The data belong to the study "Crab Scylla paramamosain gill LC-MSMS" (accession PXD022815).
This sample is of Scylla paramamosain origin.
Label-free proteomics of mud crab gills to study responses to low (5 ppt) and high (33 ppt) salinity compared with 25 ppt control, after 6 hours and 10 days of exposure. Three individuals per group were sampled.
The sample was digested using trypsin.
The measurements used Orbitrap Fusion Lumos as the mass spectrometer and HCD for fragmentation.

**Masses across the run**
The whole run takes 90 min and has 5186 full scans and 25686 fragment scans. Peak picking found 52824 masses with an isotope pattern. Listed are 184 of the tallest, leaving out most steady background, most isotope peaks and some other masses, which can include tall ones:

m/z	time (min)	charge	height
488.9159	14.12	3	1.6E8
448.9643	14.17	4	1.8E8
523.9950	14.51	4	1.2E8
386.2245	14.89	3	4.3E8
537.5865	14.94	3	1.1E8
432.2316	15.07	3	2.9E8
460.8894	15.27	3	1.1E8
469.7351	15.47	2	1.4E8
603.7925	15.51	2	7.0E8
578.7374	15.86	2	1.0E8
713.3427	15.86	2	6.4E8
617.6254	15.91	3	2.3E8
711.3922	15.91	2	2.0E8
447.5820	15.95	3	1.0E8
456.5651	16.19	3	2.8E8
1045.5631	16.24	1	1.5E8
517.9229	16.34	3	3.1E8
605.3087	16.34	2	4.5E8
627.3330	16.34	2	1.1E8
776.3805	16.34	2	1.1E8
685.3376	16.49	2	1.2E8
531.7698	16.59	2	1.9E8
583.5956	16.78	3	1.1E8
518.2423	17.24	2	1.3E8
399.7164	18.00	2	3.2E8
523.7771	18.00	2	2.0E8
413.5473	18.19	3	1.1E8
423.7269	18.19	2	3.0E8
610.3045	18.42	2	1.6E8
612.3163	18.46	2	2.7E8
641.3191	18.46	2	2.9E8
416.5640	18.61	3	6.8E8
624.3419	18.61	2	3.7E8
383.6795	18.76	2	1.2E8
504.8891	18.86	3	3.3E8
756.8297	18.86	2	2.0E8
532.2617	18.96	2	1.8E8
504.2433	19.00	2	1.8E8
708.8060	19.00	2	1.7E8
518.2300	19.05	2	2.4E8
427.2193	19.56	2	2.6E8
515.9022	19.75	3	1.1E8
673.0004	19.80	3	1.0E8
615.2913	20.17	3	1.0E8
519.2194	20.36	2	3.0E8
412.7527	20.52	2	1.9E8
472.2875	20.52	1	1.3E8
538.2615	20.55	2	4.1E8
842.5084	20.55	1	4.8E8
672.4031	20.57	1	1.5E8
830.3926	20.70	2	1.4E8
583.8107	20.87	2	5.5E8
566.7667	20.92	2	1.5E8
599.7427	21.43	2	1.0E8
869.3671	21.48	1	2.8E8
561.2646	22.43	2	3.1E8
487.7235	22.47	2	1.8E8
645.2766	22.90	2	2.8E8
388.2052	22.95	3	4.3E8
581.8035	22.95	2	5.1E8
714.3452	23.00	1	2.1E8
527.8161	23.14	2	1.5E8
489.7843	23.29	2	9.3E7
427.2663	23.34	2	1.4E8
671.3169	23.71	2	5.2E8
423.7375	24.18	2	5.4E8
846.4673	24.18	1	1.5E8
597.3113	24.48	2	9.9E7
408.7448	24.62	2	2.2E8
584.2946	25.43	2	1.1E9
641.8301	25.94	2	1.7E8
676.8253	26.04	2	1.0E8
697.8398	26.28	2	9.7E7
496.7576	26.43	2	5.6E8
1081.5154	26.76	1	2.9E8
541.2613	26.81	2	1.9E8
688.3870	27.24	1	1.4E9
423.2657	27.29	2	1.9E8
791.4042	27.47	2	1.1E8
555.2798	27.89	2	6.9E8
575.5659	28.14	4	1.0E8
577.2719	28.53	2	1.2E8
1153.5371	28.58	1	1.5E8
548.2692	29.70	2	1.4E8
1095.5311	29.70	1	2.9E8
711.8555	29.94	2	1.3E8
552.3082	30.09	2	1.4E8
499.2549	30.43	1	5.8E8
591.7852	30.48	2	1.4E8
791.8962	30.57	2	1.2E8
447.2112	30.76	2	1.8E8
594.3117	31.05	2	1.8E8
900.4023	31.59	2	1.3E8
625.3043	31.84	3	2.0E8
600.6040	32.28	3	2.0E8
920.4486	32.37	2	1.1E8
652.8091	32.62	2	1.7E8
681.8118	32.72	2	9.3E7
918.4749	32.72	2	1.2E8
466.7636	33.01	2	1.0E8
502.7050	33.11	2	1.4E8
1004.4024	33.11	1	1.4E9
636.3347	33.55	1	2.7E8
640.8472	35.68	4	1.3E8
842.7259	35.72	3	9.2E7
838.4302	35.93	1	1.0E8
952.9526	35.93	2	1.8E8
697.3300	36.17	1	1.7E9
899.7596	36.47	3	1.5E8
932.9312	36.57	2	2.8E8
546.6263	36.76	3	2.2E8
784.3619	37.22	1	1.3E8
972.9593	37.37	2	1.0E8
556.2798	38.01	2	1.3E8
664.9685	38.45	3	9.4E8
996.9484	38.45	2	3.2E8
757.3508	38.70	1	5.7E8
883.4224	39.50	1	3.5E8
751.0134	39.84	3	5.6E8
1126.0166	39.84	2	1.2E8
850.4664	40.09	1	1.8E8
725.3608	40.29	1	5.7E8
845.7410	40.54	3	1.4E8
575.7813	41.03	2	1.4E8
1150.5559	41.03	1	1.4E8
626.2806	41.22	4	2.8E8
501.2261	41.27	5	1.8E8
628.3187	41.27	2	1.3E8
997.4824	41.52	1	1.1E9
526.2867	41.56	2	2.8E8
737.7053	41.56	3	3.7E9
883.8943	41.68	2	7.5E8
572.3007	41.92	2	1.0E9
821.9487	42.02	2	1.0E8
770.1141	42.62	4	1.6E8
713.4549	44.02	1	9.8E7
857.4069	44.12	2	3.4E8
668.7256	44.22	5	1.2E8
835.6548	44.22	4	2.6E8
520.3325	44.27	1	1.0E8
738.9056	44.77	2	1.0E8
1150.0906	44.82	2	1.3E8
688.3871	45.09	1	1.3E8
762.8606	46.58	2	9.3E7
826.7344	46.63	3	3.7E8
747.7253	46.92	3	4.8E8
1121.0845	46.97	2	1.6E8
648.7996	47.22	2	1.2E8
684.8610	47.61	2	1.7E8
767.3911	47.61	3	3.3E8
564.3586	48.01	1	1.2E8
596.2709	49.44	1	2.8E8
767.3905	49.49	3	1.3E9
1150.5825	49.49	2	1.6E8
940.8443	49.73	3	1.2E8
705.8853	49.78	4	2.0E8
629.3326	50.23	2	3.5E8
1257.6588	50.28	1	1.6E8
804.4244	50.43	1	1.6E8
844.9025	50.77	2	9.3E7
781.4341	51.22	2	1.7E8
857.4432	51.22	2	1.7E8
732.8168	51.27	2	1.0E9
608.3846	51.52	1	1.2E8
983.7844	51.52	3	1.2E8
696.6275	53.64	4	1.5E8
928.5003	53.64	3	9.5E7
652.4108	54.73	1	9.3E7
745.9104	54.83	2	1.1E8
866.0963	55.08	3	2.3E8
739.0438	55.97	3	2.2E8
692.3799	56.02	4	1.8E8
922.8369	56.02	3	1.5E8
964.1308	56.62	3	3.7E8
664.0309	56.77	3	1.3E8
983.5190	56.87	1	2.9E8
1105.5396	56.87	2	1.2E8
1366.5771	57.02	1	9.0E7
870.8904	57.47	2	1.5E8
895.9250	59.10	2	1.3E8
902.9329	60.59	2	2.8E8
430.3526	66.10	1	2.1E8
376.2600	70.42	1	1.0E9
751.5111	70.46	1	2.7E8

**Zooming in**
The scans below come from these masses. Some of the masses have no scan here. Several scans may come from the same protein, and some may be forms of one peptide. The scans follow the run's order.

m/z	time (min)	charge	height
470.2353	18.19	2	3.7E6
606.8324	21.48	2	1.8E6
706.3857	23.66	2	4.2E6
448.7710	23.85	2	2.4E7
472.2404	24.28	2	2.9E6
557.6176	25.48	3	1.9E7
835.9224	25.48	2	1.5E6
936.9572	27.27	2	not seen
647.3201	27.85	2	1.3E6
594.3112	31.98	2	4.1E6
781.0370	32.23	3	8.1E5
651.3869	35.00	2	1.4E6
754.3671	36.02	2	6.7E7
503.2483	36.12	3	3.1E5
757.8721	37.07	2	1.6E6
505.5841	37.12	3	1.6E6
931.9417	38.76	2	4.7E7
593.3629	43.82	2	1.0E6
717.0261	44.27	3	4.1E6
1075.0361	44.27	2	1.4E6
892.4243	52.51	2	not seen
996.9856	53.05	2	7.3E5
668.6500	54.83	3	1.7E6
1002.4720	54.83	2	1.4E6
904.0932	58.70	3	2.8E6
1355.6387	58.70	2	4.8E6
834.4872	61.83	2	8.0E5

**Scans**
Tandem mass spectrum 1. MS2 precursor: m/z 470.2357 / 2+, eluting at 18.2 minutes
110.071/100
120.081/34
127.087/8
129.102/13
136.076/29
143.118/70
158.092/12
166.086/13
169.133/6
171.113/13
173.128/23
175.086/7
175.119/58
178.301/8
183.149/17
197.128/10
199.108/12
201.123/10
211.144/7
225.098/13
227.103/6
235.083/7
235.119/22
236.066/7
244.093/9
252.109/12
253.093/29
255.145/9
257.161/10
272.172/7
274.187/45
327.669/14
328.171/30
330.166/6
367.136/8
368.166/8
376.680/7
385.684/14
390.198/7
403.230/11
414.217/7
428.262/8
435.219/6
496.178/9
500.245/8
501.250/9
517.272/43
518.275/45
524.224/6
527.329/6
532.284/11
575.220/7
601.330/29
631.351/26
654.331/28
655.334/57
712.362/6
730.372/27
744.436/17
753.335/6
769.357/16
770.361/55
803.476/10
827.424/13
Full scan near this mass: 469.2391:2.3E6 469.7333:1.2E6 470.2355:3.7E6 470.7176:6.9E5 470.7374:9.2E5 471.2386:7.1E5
Rank 1: AVDHNEVR
Reliability: confident
Runners-up: -
Peaks accounted for:
mz,ion
110.071,Imm-H
143.118,a2
158.092,y1-NH3
171.113,b2
175.119,y1
257.161,y2-NH3
274.187,y2
327.669,y5 2+
367.136,DHN internal
403.230,y3
496.178,DHNE internal
500.245,y4-NH3
517.272,y4
654.331,y5
769.357,y6

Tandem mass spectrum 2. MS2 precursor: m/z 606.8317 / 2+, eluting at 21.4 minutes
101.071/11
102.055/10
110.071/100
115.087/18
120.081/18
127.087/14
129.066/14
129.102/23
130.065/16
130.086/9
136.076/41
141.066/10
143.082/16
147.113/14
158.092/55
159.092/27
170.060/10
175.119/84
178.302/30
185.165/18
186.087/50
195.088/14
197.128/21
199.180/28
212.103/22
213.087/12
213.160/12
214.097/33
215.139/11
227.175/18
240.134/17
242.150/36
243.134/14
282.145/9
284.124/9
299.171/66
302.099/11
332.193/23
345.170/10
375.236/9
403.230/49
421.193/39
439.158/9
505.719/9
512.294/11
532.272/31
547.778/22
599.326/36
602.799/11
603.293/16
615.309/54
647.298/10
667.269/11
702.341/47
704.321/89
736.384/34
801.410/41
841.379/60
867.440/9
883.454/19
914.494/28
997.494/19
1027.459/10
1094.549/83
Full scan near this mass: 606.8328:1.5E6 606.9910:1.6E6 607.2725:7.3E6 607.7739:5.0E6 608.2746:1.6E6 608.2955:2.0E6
Rank 1: NAIIVSPDAGGAK
Reliability: confident
Runners-up: -
Peaks accounted for:
mz,ion
129.102,y1-H2O
130.086,y1-NH3
147.113,y1
158.092,a2
186.087,b2
282.145,b3-NH3
284.124,PDA internal
299.171,b3
332.193,y4
403.230,y5
615.309,y7
702.341,y8
801.410,y9
914.494,y10

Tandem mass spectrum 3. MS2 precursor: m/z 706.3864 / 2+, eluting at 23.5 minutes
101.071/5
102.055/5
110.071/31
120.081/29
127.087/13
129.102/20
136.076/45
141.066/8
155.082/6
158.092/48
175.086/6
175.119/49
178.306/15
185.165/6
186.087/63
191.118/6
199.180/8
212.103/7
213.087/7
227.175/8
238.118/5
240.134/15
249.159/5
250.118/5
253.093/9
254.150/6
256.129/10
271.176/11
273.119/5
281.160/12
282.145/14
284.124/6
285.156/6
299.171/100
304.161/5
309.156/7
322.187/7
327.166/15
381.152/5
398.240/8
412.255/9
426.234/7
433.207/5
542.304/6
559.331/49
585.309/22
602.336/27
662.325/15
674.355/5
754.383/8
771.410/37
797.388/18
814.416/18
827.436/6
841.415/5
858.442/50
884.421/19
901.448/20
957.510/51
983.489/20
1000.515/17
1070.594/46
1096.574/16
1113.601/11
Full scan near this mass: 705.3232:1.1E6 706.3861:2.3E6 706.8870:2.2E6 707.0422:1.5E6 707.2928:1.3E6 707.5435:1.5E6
Rank 1: unassigned

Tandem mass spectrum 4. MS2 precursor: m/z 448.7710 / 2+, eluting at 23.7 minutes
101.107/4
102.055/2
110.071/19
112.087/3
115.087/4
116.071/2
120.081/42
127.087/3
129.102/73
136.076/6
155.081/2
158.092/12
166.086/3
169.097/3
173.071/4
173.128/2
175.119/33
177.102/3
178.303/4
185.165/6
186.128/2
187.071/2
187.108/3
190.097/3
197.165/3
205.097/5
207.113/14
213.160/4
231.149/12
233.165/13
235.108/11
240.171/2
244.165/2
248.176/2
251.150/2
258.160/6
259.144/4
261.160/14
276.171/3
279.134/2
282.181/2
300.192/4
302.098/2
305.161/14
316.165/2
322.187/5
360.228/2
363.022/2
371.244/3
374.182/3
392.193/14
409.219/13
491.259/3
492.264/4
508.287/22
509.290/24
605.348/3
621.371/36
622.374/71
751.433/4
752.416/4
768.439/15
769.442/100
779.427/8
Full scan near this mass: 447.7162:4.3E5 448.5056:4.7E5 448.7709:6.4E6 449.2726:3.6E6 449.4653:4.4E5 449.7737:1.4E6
Rank 1: KFLVSFR
Reliability: confident
Runners-up: -
Peaks accounted for:
mz,ion
101.107,a1
112.087,Imm-R-NH3
120.081,Imm-F
158.092,y1-NH3
175.119,y1
248.176,a2
258.160,b2-H2O
259.144,b2-NH3
276.171,b2
282.181,LVS-H2O internal
300.192,LVS internal
305.161,y2-NH3
322.187,y2
360.228,FLV internal
371.244,b3-H2O
392.193,y3-NH3
409.219,y3
491.259,y4-NH3
508.287,y4
621.371,y5
768.439,y6

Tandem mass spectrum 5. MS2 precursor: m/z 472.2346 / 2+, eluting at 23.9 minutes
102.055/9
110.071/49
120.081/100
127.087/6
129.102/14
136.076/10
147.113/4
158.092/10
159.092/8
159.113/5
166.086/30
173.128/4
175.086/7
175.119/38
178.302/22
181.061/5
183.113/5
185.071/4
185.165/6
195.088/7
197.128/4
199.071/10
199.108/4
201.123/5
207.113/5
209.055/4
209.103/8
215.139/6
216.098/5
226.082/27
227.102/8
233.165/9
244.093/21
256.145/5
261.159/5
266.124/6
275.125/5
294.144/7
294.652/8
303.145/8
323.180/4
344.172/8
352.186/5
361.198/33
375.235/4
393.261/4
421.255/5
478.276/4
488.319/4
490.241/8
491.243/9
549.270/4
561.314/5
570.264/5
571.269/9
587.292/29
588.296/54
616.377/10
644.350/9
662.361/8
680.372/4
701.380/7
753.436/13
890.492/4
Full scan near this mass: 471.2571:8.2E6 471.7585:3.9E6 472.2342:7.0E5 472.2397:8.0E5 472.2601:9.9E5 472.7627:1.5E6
Rank 1: ENIPEWR
Reliability: confident
Runners-up: -
Peaks accounted for:
mz,ion
102.055,a1
158.092,y1-NH3
159.092,Imm-W
175.119,y1
216.098,a2
226.082,b2-H2O
244.093,b2
344.172,y2-NH3
361.198,y2
490.241,y3
570.264,y4-NH3
587.292,y4

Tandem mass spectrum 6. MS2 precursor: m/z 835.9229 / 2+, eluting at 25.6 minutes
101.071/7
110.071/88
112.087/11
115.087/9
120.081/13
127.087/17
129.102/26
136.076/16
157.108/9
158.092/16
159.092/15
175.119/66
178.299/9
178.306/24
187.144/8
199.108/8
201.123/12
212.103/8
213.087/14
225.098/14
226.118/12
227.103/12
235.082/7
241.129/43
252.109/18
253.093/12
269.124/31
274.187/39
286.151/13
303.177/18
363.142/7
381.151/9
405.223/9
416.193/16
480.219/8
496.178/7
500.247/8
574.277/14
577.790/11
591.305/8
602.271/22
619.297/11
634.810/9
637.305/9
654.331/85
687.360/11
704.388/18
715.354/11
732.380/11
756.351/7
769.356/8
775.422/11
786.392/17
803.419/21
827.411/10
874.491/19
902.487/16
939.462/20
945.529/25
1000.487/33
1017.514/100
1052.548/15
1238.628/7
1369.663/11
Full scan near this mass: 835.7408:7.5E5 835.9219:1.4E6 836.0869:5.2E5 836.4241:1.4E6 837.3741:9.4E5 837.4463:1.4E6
Compared with scan 1, the neutral mass is about 731.37 Da heavier. Shared peaks include that scan's y1, y2, y5 and y6. Moved by the same mass: scan 1's b2 to 902.487 (b7 here).
Rank 1: REFWIAVDHNEVR
Reliability: confident
Runners-up: -
Peaks accounted for:
mz,ion
110.071,Imm-H
112.087,Imm-R-NH3
120.081,Imm-F
157.108,y1-H2O
158.092,y1-NH3
159.092,Imm-W
175.119,y1
225.098,DH-CO internal
252.109,HN internal
253.093,DH internal
269.124,b2-NH3
274.187,y2
286.151,b2
363.142,HNE-H2O internal
381.151,HNE internal
405.223,a3
416.193,b3-NH3
480.219,HNEV internal
496.178,DHNE internal
500.247,y4-NH3
577.790,b9 2+
591.305,a4
602.271,b4-NH3
619.297,b4
634.810,b10 2+
637.305,y5-NH3
654.331,y5
704.388,a5
715.354,b5-NH3
732.380,b5
769.356,y6
775.422,a6
786.392,b6-NH3
803.419,b6
827.411,precursor-NH3 2+
874.491,a7
902.487,b7
939.462,y8
1000.487,b8-NH3
1017.514,b8
1052.548,y9
1238.628,y10

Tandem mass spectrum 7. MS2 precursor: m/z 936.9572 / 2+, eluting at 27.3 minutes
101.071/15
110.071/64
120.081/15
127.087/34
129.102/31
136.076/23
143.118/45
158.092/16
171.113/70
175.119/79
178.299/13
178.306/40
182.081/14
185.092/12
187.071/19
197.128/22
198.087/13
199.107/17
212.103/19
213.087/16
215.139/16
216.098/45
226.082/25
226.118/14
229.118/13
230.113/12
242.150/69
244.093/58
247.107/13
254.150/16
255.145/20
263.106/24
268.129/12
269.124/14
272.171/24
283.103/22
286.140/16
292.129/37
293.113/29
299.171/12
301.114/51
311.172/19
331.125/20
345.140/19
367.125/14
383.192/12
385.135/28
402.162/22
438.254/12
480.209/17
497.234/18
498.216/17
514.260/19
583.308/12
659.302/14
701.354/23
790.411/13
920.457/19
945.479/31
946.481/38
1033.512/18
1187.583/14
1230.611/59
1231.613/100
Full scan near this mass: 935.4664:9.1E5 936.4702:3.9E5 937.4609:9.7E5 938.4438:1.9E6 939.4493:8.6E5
Rank 1: AVAASQDPTSPFGPSTSPR
Reliability: fairly confident
Runners-up: -
Peaks accounted for:
mz,ion
101.071,Imm-Q
120.081,Imm-F
143.118,a2
158.092,y1-NH3
171.113,b2
175.119,y1
212.103,AAS-H2O internal
230.113,AAS internal
242.150,b3
255.145,y2-NH3
268.129,PTS-H2O internal
272.171,y2
286.140,PTS internal
331.125,SQD internal
383.192,PTSP internal
402.162,ASQD internal
701.354,y7
945.479,y9
1230.611,y12

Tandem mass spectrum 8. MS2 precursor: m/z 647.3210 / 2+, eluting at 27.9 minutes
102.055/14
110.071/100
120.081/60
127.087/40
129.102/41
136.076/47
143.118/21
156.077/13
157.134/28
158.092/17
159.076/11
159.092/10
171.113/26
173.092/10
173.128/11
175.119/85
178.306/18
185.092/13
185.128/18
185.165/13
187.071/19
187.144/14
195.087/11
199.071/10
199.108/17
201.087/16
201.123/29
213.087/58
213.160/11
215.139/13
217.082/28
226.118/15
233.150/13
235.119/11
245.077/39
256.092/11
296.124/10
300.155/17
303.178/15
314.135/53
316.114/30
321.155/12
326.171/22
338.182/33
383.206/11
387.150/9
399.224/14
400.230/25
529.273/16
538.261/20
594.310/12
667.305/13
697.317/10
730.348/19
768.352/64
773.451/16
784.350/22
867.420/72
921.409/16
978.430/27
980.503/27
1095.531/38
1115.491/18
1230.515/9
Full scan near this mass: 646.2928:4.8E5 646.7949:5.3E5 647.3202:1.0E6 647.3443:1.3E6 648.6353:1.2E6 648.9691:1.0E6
Rank 1: TPDIVTEAEYR
Reliability: confident
Runners-up: -
Peaks accounted for:
mz,ion
102.055,Imm-E
136.076,Imm-Y
158.092,y1-NH3
171.113,a2
175.119,y1
199.108,b2
296.124,b3-H2O
314.135,b3
321.155,y2-NH3
326.171,PDI internal
338.182,y2
538.261,y4
667.305,y5
768.352,y6
867.420,y7
980.503,y8
1095.531,y9

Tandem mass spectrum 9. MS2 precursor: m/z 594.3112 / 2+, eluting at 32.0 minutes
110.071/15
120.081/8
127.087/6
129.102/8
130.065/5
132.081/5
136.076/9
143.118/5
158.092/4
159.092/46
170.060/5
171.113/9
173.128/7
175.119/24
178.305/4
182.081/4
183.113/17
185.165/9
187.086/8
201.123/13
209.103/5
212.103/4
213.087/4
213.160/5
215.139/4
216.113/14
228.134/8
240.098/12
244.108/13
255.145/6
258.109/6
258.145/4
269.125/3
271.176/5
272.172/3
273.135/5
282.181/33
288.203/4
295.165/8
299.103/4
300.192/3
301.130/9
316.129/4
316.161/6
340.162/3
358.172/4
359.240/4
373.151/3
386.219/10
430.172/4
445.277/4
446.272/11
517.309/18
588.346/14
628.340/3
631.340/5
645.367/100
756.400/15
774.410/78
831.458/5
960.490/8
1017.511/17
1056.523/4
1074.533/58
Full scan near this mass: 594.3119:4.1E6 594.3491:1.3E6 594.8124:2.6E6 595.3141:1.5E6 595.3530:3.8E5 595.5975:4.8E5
Rank 1: IGGWEGAASAIR
Reliability: confident
Runners-up: -
Peaks accounted for:
mz,ion
143.118,a2
158.092,y1-NH3
159.092,Imm-W
171.113,b2
175.119,y1
216.113,GW-CO internal
228.134,b3
240.098,EGA-H2O internal
244.108,GW internal
258.109,EGA internal
271.176,y2-NH3
288.203,y2
301.130,GGW internal
316.129,WE internal
359.240,y3
373.151,GWE internal
430.172,GGWE internal
446.272,y4
517.309,y5
588.346,y6
628.340,y7-NH3
645.367,y7
756.400,y8-H2O
774.410,y8
960.490,y9
1017.511,y10
1056.523,y11-H2O
1074.533,y11

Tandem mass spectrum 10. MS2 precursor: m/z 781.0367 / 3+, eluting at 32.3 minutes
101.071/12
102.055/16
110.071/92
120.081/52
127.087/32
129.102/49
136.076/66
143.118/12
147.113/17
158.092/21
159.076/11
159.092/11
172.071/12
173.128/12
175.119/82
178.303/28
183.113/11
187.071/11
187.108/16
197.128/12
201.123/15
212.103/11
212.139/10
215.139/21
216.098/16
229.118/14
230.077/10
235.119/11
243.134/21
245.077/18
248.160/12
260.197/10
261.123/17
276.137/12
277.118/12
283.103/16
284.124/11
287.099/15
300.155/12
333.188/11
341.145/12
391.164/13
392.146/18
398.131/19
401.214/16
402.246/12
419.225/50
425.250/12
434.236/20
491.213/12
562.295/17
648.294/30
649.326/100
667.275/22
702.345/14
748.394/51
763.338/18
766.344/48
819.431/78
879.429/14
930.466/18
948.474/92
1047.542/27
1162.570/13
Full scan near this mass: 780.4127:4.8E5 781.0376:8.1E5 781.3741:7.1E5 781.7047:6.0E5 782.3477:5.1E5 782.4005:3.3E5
Rank 1: M(+15.99)KDEFVIEGNDVEAVSQTSAR
Reliability: confident
Runners-up: -
Peaks accounted for:
mz,ion
101.071,Imm-Q
102.055,Imm-E
120.081,Imm-F
158.092,y1-NH3
159.076,SA internal
172.071,GN internal
175.119,y1
187.071,EG internal
187.108,VS internal
201.123,VE-CO internal
212.139,b2-CH4SO
215.139,IE-CO internal
216.098,SQ internal
229.118,VE internal
230.077,ND internal
243.134,IE internal
245.077,DE internal
276.137,b2
277.118,EF internal
287.099,GND internal
300.155,IEG internal
333.188,y3
391.164,b3
392.146,DEF internal
401.214,y8-H2O 2+
434.236,y4
491.213,DEFV internal
562.295,y5
649.326,y6
667.275,b5
702.345,b6-CH4SO
748.394,y7
766.344,b6
819.431,y8
879.429,b7
930.466,y9-H2O
948.474,y9
1047.542,y10
1162.570,y11

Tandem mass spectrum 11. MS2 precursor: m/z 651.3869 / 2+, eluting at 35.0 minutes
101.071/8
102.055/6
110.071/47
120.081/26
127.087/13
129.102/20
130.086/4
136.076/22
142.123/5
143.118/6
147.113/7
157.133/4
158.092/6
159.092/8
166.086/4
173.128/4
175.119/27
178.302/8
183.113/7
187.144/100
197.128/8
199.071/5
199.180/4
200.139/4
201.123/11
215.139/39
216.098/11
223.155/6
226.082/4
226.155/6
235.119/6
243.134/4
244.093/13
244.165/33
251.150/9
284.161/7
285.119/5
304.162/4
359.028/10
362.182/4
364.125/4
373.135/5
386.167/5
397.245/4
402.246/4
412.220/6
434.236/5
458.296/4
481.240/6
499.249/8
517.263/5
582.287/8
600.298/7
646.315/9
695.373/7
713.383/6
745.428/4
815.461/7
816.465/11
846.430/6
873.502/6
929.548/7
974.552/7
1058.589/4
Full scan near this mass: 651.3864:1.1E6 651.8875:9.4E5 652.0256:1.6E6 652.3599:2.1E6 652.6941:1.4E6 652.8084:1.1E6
Rank 1: TIITSQSITIPK
Reliability: confident
Runners-up: -
Peaks accounted for:
mz,ion
101.071,Imm-Q
129.102,y1-H2O
130.086,y1-NH3
147.113,y1
187.144,a2
197.128,b2-H2O
215.139,b2
226.155,y2-H2O
244.165,y2
458.296,y4
713.383,b7-H2O
873.502,y8
974.552,y9

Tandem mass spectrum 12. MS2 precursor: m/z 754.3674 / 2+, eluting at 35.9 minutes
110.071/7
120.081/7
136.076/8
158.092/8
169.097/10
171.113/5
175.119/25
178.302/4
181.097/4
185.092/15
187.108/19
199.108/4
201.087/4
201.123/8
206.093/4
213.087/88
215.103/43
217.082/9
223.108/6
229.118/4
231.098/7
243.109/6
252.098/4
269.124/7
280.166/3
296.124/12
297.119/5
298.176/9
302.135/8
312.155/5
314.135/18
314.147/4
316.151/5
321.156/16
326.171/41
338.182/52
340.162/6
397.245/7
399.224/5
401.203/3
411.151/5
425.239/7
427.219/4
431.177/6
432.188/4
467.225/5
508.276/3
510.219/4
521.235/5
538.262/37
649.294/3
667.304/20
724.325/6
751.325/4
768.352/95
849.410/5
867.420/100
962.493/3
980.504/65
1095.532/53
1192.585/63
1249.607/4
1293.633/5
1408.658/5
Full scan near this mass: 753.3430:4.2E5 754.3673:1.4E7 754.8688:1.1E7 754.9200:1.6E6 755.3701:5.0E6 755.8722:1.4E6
Relative to scan 8, the neutral mass is about 214.09 Da heavier. Shared peaks include that scan's y1, y2, y4, y5, y6, y7, y8 and y9.
Rank 1: VDTPDIVTEAEYR
Reliability: confident
Runners-up: -
Peaks accounted for:
mz,ion
136.076,Imm-Y
158.092,y1-NH3
171.113,TP-CO internal
175.119,y1
181.097,TP-H2O internal
185.092,PD-CO internal
187.108,a2
199.108,TP internal
201.087,EA internal
201.123,VT internal
213.087,PD internal
215.103,b2
217.082,DT internal
229.118,DI internal
231.098,TE internal
296.124,DTP-H2O internal
302.135,TEA internal
314.135,DTP internal
316.151,b3
321.156,y2-NH3
326.171,PDI internal
338.182,y2
401.203,VTEA internal
425.239,PDIV internal
427.219,TPDI internal
431.177,TEAE internal
467.225,y3
510.219,b5-H2O
521.235,y4-NH3
538.262,y4
649.294,y5-H2O
667.304,y5
751.325,y6-NH3
768.352,y6
849.410,y7-H2O
867.420,y7
962.493,y8-H2O
980.504,y8
1095.532,y9
1192.585,y10
1293.633,y11
1408.658,y12

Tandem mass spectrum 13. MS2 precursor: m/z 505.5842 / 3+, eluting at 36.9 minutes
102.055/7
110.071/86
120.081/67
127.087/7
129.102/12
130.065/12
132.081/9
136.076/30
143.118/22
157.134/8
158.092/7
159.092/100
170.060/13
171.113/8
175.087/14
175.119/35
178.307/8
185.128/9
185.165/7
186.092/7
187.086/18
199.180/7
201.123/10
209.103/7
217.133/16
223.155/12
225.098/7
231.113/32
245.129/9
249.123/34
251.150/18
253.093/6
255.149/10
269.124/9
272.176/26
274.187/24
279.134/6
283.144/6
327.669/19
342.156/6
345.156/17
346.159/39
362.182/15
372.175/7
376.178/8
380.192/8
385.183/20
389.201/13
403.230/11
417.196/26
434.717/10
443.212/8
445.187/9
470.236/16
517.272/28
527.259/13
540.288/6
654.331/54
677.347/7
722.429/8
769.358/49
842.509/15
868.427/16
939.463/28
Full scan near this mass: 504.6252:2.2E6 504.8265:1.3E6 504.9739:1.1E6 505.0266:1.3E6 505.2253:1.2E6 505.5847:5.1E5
Compared with scan 6, this peptide measures about 156.10 Da lighter. Recurring here: scan 6's y1, y2, y5, y6 and y8.
Rank 1: EFWIAVDHNEVR
Reliability: confident
Runners-up: -
Peaks accounted for:
mz,ion
102.055,a1
110.071,Imm-H
120.081,Imm-F
143.118,AV-CO internal
157.134,IA-CO internal
158.092,y1-NH3
159.092,Imm-W
171.113,AV internal
175.119,y1
185.128,IA internal
225.098,DH-CO internal
249.123,a2
253.093,DH internal
274.187,y2
327.669,y5 2+
376.178,y6-H2O 2+
385.183,y6 2+
403.230,y3
434.717,y7 2+
445.187,b3-H2O
470.236,y8 2+
517.272,y4
654.331,y5
769.358,y6
868.427,y7
939.463,y8

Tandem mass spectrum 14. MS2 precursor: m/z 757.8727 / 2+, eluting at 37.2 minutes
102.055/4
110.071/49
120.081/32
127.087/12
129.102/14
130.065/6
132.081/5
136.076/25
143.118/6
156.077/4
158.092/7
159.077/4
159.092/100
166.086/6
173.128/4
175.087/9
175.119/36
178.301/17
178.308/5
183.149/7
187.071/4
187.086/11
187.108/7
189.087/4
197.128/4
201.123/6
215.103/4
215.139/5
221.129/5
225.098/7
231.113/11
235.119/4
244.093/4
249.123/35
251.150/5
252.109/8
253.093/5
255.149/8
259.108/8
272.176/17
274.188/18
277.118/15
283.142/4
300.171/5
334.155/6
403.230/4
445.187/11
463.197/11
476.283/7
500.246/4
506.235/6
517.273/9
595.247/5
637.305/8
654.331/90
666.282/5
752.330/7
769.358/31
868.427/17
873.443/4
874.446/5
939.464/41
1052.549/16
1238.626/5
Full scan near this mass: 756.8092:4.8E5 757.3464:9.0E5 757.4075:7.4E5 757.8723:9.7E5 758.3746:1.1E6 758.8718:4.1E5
Same neutral mass as scan 13, at another charge and at about the same time. Recurring here: scan 13's y1, y2, y3, y4, y5, y6, y7 and y8.
Rank 1: EFWIAVDHNEVR
Reliability: confident
Runners-up: -
Peaks accounted for:
mz,ion
102.055,a1
110.071,Imm-H
120.081,Imm-F
158.092,y1-NH3
159.092,Imm-W
175.119,y1
187.108,VD-CO internal
215.103,VD internal
225.098,DH-CO internal
244.093,NE internal
249.123,a2
252.109,HN internal
253.093,DH internal
259.108,b2-H2O
272.176,WI-CO internal
274.188,y2
277.118,b2
300.171,WI internal
334.155,FW internal
403.230,y3
445.187,b3-H2O
463.197,b3
500.246,y4-NH3
517.273,y4
637.305,y5-NH3
654.331,y5
752.330,y6-NH3
769.358,y6
868.427,y7
939.464,y8
1052.549,y9
1238.626,y10

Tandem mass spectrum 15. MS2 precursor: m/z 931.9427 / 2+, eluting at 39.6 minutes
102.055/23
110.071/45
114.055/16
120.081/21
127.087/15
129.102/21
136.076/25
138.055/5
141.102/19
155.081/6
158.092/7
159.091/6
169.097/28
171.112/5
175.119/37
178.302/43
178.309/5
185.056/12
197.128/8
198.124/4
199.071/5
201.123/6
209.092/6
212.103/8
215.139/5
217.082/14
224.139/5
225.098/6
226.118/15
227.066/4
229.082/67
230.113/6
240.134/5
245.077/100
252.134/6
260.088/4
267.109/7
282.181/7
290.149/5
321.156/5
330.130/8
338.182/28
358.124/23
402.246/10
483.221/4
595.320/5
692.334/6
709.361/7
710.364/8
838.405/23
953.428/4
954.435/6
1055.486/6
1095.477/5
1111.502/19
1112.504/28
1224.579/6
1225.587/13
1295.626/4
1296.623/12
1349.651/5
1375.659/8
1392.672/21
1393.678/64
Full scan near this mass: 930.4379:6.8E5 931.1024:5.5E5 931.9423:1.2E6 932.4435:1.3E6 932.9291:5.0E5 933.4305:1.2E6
Rank 1: (+42.01)-ADEIPALGTDENKEYR
Reliability: confident
Runners-up: -
Peaks accounted for:
mz,ion
102.055,Imm-E
114.055,b1
136.076,Imm-Y
158.092,y1-NH3
175.119,y1
229.082,b2
282.181,IPA internal
321.156,y2-NH3
330.130,a3
338.182,y2
358.124,b3
595.320,y4
692.334,y5-NH3
709.361,y5
838.405,y6
953.428,y7
1111.502,y9
1224.579,y10
1295.626,y11
1375.659,y12-NH3
1392.672,y12

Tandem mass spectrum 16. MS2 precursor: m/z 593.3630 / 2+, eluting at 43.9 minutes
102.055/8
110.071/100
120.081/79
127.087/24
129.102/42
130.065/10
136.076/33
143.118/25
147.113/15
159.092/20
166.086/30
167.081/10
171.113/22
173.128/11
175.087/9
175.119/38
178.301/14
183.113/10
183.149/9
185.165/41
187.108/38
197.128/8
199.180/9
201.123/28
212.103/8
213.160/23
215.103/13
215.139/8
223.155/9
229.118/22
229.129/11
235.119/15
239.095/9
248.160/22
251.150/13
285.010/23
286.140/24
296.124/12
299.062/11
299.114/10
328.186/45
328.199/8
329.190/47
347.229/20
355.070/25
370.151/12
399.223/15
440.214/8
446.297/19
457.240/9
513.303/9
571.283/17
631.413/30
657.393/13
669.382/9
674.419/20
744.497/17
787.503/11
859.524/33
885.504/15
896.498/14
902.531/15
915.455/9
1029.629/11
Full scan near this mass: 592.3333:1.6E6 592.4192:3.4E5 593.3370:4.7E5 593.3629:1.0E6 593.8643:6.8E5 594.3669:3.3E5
Rank 1: LGIDLGK(+43.01)VVTK
Reliability: fairly confident
Runners-up: -
Peaks accounted for:
mz,ion
129.102,y1-H2O
143.118,a2
147.113,y1
171.113,b2
248.160,y2
347.229,y3
399.223,b4
446.297,y4
657.393,y6-NH3
674.419,y6
787.503,y7
885.504,y8-NH3
902.531,y8

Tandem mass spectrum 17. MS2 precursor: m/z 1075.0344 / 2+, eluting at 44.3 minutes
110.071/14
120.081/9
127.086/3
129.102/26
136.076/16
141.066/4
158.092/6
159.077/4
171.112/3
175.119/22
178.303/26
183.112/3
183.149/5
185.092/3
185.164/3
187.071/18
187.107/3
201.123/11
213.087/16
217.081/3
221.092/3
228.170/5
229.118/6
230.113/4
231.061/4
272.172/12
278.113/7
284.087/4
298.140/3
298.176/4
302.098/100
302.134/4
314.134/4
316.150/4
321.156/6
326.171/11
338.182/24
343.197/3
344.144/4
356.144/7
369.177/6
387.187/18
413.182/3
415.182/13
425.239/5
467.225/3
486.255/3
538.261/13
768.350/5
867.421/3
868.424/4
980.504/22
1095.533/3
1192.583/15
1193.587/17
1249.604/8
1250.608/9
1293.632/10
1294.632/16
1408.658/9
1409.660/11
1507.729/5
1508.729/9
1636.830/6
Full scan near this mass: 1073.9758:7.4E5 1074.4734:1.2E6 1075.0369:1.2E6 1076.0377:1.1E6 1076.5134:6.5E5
Relative to scan 12, the neutral mass is about 641.33 Da heavier. Recurring here: scan 12's y4, y6, y7, y8, y9, y10, y11 and y12.
Rank 1: ADDLVKVDTPDIVTEAEYR
Reliability: confident
Runners-up: -
Peaks accounted for:
mz,ion
136.076,Imm-Y
158.092,y1-NH3
159.077,a2
175.119,y1
183.112,VT-H2O internal
185.092,PD-CO internal
187.071,b2
201.123,VT internal
213.087,PD internal
217.081,DT internal
228.170,VK internal
229.118,DL internal
231.061,DD internal
284.087,b3-H2O
298.140,VDT-H2O internal
302.098,b3
302.134,TEA internal
314.134,DTP internal
316.150,VDT internal
321.156,y2-NH3
326.171,PDI internal
338.182,y2
343.197,KVD internal
344.144,DDL internal
387.187,a4
415.182,b4
425.239,PDIV internal
467.225,y3
538.261,y4
768.350,y6
867.421,y7
868.424,y7 isotope
980.504,y8
1095.533,y9
1192.583,y10
1193.587,y10 isotope
1293.632,y11
1294.632,y11 isotope
1408.658,y12
1409.660,y12 isotope
1507.729,y13

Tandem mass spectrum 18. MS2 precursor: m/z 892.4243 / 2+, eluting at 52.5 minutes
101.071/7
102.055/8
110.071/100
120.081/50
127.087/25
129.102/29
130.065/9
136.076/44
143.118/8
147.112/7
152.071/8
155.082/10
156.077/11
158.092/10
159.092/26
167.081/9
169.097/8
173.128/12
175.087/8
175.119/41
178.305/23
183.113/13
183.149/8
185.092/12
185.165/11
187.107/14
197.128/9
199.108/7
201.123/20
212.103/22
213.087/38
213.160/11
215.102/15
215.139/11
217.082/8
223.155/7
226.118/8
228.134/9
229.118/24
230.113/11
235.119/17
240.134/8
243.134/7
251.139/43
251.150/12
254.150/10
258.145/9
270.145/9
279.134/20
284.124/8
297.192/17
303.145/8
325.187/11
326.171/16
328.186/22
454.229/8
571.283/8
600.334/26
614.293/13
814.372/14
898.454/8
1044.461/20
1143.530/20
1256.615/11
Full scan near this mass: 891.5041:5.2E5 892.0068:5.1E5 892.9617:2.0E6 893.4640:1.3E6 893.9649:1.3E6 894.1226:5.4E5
Relative to scan 12, the neutral mass is about 276.11 Da heavier. The peaks in common include scan 12's b2. Moved by the same mass: scan 12's y2 to 614.293 (y4 here), y4 to 814.372 (y6 here), y6 to 1044.461 (y8 here), y7 to 1143.530 (y9 here), y8 to 1256.615 (y10 here).
Rank 1: VDTPDIVTEAEYREF
Reliability: fairly confident
Runners-up: -
Peaks accounted for:
mz,ion
102.055,Imm-E
120.081,Imm-F
136.076,Imm-Y
187.107,a2
215.102,b2
614.293,y4
814.372,y6
1044.461,y8
1143.530,y9
1256.615,y10

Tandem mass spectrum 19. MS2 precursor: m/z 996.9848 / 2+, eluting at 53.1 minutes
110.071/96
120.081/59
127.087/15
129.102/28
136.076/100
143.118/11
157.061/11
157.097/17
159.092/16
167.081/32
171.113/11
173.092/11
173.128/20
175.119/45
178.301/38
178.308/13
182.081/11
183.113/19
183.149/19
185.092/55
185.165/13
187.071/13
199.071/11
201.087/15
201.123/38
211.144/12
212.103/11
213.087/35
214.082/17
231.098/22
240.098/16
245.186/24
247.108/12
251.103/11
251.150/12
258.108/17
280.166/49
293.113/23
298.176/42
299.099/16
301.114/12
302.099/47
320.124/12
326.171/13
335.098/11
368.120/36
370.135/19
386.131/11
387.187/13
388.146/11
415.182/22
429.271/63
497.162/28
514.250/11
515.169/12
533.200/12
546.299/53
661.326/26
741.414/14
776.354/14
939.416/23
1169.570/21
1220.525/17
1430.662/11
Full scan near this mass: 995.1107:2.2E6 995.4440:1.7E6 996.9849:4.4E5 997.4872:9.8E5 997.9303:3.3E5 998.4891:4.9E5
Relative to scan 17, this peptide measures about 156.10 Da lighter. The peaks in common include that scan's b2, b3 and b4. Shifted by that mass: that scan's y2 to 182.081 (y1 here).
Rank 1: ADDLVKVDTPDIVTEAEY
Reliability: fairly confident
Runners-up: -
Peaks accounted for:
mz,ion
136.076,Imm-Y
182.081,y1
187.071,b2
293.113,y2-H2O
302.099,b3
387.187,a4
415.182,b4
514.250,b5
741.414,b7
1169.570,b11

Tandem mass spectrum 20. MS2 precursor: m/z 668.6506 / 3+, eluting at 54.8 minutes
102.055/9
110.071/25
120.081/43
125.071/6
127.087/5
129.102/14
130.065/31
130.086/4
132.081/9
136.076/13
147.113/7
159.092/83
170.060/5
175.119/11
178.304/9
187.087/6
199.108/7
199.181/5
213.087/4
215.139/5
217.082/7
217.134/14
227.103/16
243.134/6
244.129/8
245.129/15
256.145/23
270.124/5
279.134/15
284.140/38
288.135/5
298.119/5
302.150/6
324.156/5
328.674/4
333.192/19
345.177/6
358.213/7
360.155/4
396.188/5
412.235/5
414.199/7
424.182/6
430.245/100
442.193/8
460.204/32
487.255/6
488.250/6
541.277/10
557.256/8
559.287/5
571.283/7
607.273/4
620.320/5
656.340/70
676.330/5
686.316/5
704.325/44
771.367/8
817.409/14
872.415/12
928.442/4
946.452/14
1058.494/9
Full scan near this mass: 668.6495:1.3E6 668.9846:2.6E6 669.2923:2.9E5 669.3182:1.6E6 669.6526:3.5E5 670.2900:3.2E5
Rank 1: KDTDPFLEWTDPEPWK
Reliability: confident
Runners-up: -
Peaks accounted for:
mz,ion
102.055,Imm-E
120.081,Imm-F
129.102,y1-H2O
130.086,y1-NH3
147.113,y1
159.092,Imm-W
213.087,DP internal
215.139,LE-CO internal
217.082,DT internal
217.134,PF-CO internal
227.103,b2-NH3
243.134,LE internal
244.129,b2
245.129,PF internal
256.145,PW-CO internal
270.124,b5-H2O 2+
279.134,b5 2+
284.140,PW internal
288.135,WT internal
324.156,PEP internal
328.674,y5 2+
333.192,y2
345.177,b3
358.213,PFL internal
360.155,DPF internal
412.235,y3-H2O
430.245,y3
442.193,b4-H2O
460.204,b4
487.255,PFLE internal
541.277,y4-H2O
557.256,b5
559.287,y4
656.340,y5
676.330,a6
686.316,b6-H2O
704.325,b6
771.367,y6
817.409,b7
872.415,y7
928.442,b8-H2O
946.452,b8
1058.494,y8

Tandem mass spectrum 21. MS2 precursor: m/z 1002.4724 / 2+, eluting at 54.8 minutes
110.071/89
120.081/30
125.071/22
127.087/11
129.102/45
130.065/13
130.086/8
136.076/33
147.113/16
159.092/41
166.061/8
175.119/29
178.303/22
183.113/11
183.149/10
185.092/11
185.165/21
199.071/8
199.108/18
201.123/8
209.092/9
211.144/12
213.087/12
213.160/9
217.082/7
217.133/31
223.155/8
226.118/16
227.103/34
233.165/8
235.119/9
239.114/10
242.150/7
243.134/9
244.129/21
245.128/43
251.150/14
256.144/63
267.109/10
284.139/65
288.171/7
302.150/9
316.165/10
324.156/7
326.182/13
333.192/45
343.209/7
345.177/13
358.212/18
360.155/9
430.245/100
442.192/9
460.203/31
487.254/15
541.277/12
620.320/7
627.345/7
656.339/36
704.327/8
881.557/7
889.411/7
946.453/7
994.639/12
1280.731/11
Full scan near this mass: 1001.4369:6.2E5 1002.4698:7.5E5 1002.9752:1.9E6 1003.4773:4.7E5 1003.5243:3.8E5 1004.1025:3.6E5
Same neutral mass as scan 20, at another charge and at about the same time. Recurring here: scan 20's b3, b4, b6, b8, y1, y2, y3 and y5.
Rank 1: KDTDPFLEWTDPEPWK
Reliability: confident
Runners-up: -
Peaks accounted for:
mz,ion
120.081,Imm-F
129.102,y1-H2O
130.086,y1-NH3
147.113,y1
159.092,Imm-W
226.118,b2-H2O
227.103,b2-NH3
244.129,b2
316.165,y2-NH3
324.156,PEP internal
333.192,y2
345.177,b3
358.212,PFL internal
360.155,DPF internal
430.245,y3
442.192,b4-H2O
460.203,b4
487.254,PFLE internal
541.277,y4-H2O
656.339,y5
704.327,b6
946.453,b8

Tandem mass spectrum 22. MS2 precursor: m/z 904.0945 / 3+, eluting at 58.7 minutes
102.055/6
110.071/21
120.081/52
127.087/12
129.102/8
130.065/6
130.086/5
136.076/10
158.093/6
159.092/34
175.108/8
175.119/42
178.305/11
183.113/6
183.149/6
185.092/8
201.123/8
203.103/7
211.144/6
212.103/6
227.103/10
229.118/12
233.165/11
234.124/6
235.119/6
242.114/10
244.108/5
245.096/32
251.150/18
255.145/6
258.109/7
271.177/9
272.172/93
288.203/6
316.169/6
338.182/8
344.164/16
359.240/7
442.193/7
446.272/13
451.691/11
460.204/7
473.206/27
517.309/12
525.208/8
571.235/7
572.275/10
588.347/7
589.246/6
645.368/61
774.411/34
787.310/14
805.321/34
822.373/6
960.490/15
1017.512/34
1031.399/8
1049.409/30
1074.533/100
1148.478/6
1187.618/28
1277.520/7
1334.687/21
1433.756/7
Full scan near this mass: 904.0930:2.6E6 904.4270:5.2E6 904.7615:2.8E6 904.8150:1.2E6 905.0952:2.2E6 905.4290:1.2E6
Relative to scan 9, the neutral mass is about 1522.65 Da heavier. Recurring here: scan 9's y4, y5, y6, y7, y8, y9, y10 and y11.
Rank 1: TTGAEETDPM(+15.99)VEVFIGGWEGAASAIR
Reliability: confident
Runners-up: -
Peaks accounted for:
mz,ion
102.055,Imm-E
120.081,Imm-F
158.093,y1-NH3
159.092,Imm-W
175.108,a2
175.119,y1
185.092,b2-H2O
201.123,VE-CO internal
203.103,b2
229.118,VE internal
242.114,b3-H2O
244.108,GW internal
245.096,PM(+15.99) internal
258.109,GAE internal
271.177,y2-NH3
288.203,y2
344.164,PM(+15.99)V internal
359.240,y3
442.193,b5-H2O
446.272,y4
460.204,b5
473.206,PM(+15.99)VE internal
517.309,y5
571.235,b6-H2O
572.275,PM(+15.99)VEV internal
588.347,y6
589.246,b6
645.368,y7
774.411,y8
787.310,b8-H2O
805.321,b8
960.490,y9
1017.512,y10
1031.399,b10-H2O
1049.409,b10
1074.533,y11
1148.478,b11
1187.618,y12
1277.520,b12
1334.687,y13
1433.756,y14

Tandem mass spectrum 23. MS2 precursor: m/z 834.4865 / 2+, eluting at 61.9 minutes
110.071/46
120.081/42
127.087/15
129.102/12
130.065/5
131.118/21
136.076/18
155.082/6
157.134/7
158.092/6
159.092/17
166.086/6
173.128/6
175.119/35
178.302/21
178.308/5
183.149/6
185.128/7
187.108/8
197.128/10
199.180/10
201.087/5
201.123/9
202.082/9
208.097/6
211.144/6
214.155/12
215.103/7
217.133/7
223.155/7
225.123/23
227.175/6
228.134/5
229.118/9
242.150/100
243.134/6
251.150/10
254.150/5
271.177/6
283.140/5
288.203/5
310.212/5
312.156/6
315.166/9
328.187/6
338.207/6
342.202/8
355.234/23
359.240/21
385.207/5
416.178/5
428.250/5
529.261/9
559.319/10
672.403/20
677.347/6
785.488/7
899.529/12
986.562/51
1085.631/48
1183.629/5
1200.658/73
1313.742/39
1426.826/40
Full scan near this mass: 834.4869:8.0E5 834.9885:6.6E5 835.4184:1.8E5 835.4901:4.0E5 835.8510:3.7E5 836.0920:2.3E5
Rank 1: IQLIDVSNILAEAIR
Reliability: confident
Runners-up: -
Peaks accounted for:
mz,ion
157.134,LA-CO internal
158.092,y1-NH3
175.119,y1
185.128,LA internal
187.108,VS internal
199.180,LI-CO internal
201.087,AE internal
201.123,ID-CO internal
202.082,SN internal
214.155,a2
215.103,DV internal
225.123,b2-NH3
227.175,LI internal
228.134,NI internal
229.118,ID internal
242.150,b2
271.177,y2-NH3
288.203,y2
315.166,SNI internal
328.187,IDV internal
338.207,b3-NH3
342.202,LID internal
355.234,b3
359.240,y3
385.207,LAEA internal
416.178,DVSN internal
428.250,SNIL internal
559.319,y5
672.403,y6
785.488,y7
899.529,y8
986.562,y9
1085.631,y10
1183.629,y11-NH3
1200.658,y11
1313.742,y12
1426.826,y13

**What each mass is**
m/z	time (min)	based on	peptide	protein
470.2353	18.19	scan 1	AVDHNEVR	Farnesoic acid O-methyl transferase domain-containing protein (A0AAW0U204)
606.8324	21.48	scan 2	NAIIVSPDAGGAK	Ribose-phosphate pyrophosphokinase 2 (A0AAW0UUU1)
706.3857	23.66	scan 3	no label	-
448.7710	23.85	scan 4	KFLVSFR	Farnesoic acid O-methyl transferase domain-containing protein (A0AAW0U204)
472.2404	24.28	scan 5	ENIPEWR	Ribose-phosphate pyrophosphokinase 2 (A0AAW0UUU1)
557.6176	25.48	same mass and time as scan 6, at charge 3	REFWIAVDHNEVR	Farnesoic acid O-methyl transferase domain-containing protein (A0AAW0U204)
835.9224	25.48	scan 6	REFWIAVDHNEVR	Farnesoic acid O-methyl transferase domain-containing protein (A0AAW0U204)
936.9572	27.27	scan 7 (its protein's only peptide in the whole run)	AVAASQDPTSPFGPSTSPR	Uncharacterized protein (A0AAW0U781) (rests on one peptide)
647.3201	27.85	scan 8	TPDIVTEAEYR	Farnesoic acid O-methyl transferase domain-containing protein (A0AAW0U204)
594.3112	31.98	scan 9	IGGWEGAASAIR	Farnesoic acid O-methyl transferase domain-containing protein (A0AAW0U204)
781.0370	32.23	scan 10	M(+15.99)KDEFVIEGNDVEAVSQTSAR	Large ribosomal subunit protein uL6 (A0AAW0THZ8)
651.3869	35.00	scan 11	TIITSQSITIPK	Large ribosomal subunit protein uL6 (A0AAW0THZ8)
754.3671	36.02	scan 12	VDTPDIVTEAEYR	Farnesoic acid O-methyl transferase domain-containing protein (A0AAW0U204)
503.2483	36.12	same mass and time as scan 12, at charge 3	VDTPDIVTEAEYR	Farnesoic acid O-methyl transferase domain-containing protein (A0AAW0U204)
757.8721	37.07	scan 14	EFWIAVDHNEVR	Farnesoic acid O-methyl transferase domain-containing protein (A0AAW0U204)
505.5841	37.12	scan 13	EFWIAVDHNEVR	Farnesoic acid O-methyl transferase domain-containing protein (A0AAW0U204)
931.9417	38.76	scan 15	(+42.01)-ADEIPALGTDENKEYR	Farnesoic acid O-methyl transferase domain-containing protein (A0AAW0U204)
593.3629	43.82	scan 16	LGIDLGK(+43.01)VVTK	Ribose-phosphate pyrophosphokinase 2 (A0AAW0UUU1)
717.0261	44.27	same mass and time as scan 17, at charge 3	ADDLVKVDTPDIVTEAEYR	Farnesoic acid O-methyl transferase domain-containing protein (A0AAW0U204)
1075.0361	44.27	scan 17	ADDLVKVDTPDIVTEAEYR	Farnesoic acid O-methyl transferase domain-containing protein (A0AAW0U204)
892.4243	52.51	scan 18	VDTPDIVTEAEYREF	Farnesoic acid O-methyl transferase domain-containing protein (A0AAW0U204)
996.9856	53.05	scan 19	ADDLVKVDTPDIVTEAEY	Farnesoic acid O-methyl transferase domain-containing protein (A0AAW0U204)
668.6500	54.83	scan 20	KDTDPFLEWTDPEPWK	Farnesoic acid O-methyl transferase domain-containing protein (A0AAW0U204)
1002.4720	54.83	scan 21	KDTDPFLEWTDPEPWK	Farnesoic acid O-methyl transferase domain-containing protein (A0AAW0U204)
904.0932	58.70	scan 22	TTGAEETDPM(+15.99)VEVFIGGWEGAASAIR	Farnesoic acid O-methyl transferase domain-containing protein (A0AAW0U204)
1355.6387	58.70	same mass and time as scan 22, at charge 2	TTGAEETDPM(+15.99)VEVFIGGWEGAASAIR	Farnesoic acid O-methyl transferase domain-containing protein (A0AAW0U204)
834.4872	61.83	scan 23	IQLIDVSNILAEAIR	Ribose-phosphate pyrophosphokinase 2 (A0AAW0UUU1)

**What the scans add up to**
- Scans 1, 4, 6, 8, 9, 12, 13, 14, 15, 17, 18, 19, 20, 21 and 22: 13 peptides of Farnesoic acid O-methyl transferase domain-containing protein (O3P69_006793, A0AAW0U204). These scans cover residues 2-17, 41-66, 70-100, 230-236 and 245-260 of its 280 residues.
- Scans 2, 5, 16 and 23: 4 peptides of Ribose-phosphate pyrophosphokinase 2 (O3P69_000617, A0AAW0UUU1). These scans cover residues 54-64, 188-207 and 318-332 of its 349 residues.
- Scans 10 and 11: 2 peptides of Large ribosomal subunit protein uL6 (O3P69_010781, A0AAW0THZ8). These scans cover residues 44-55 and 182-202 of its 233 residues.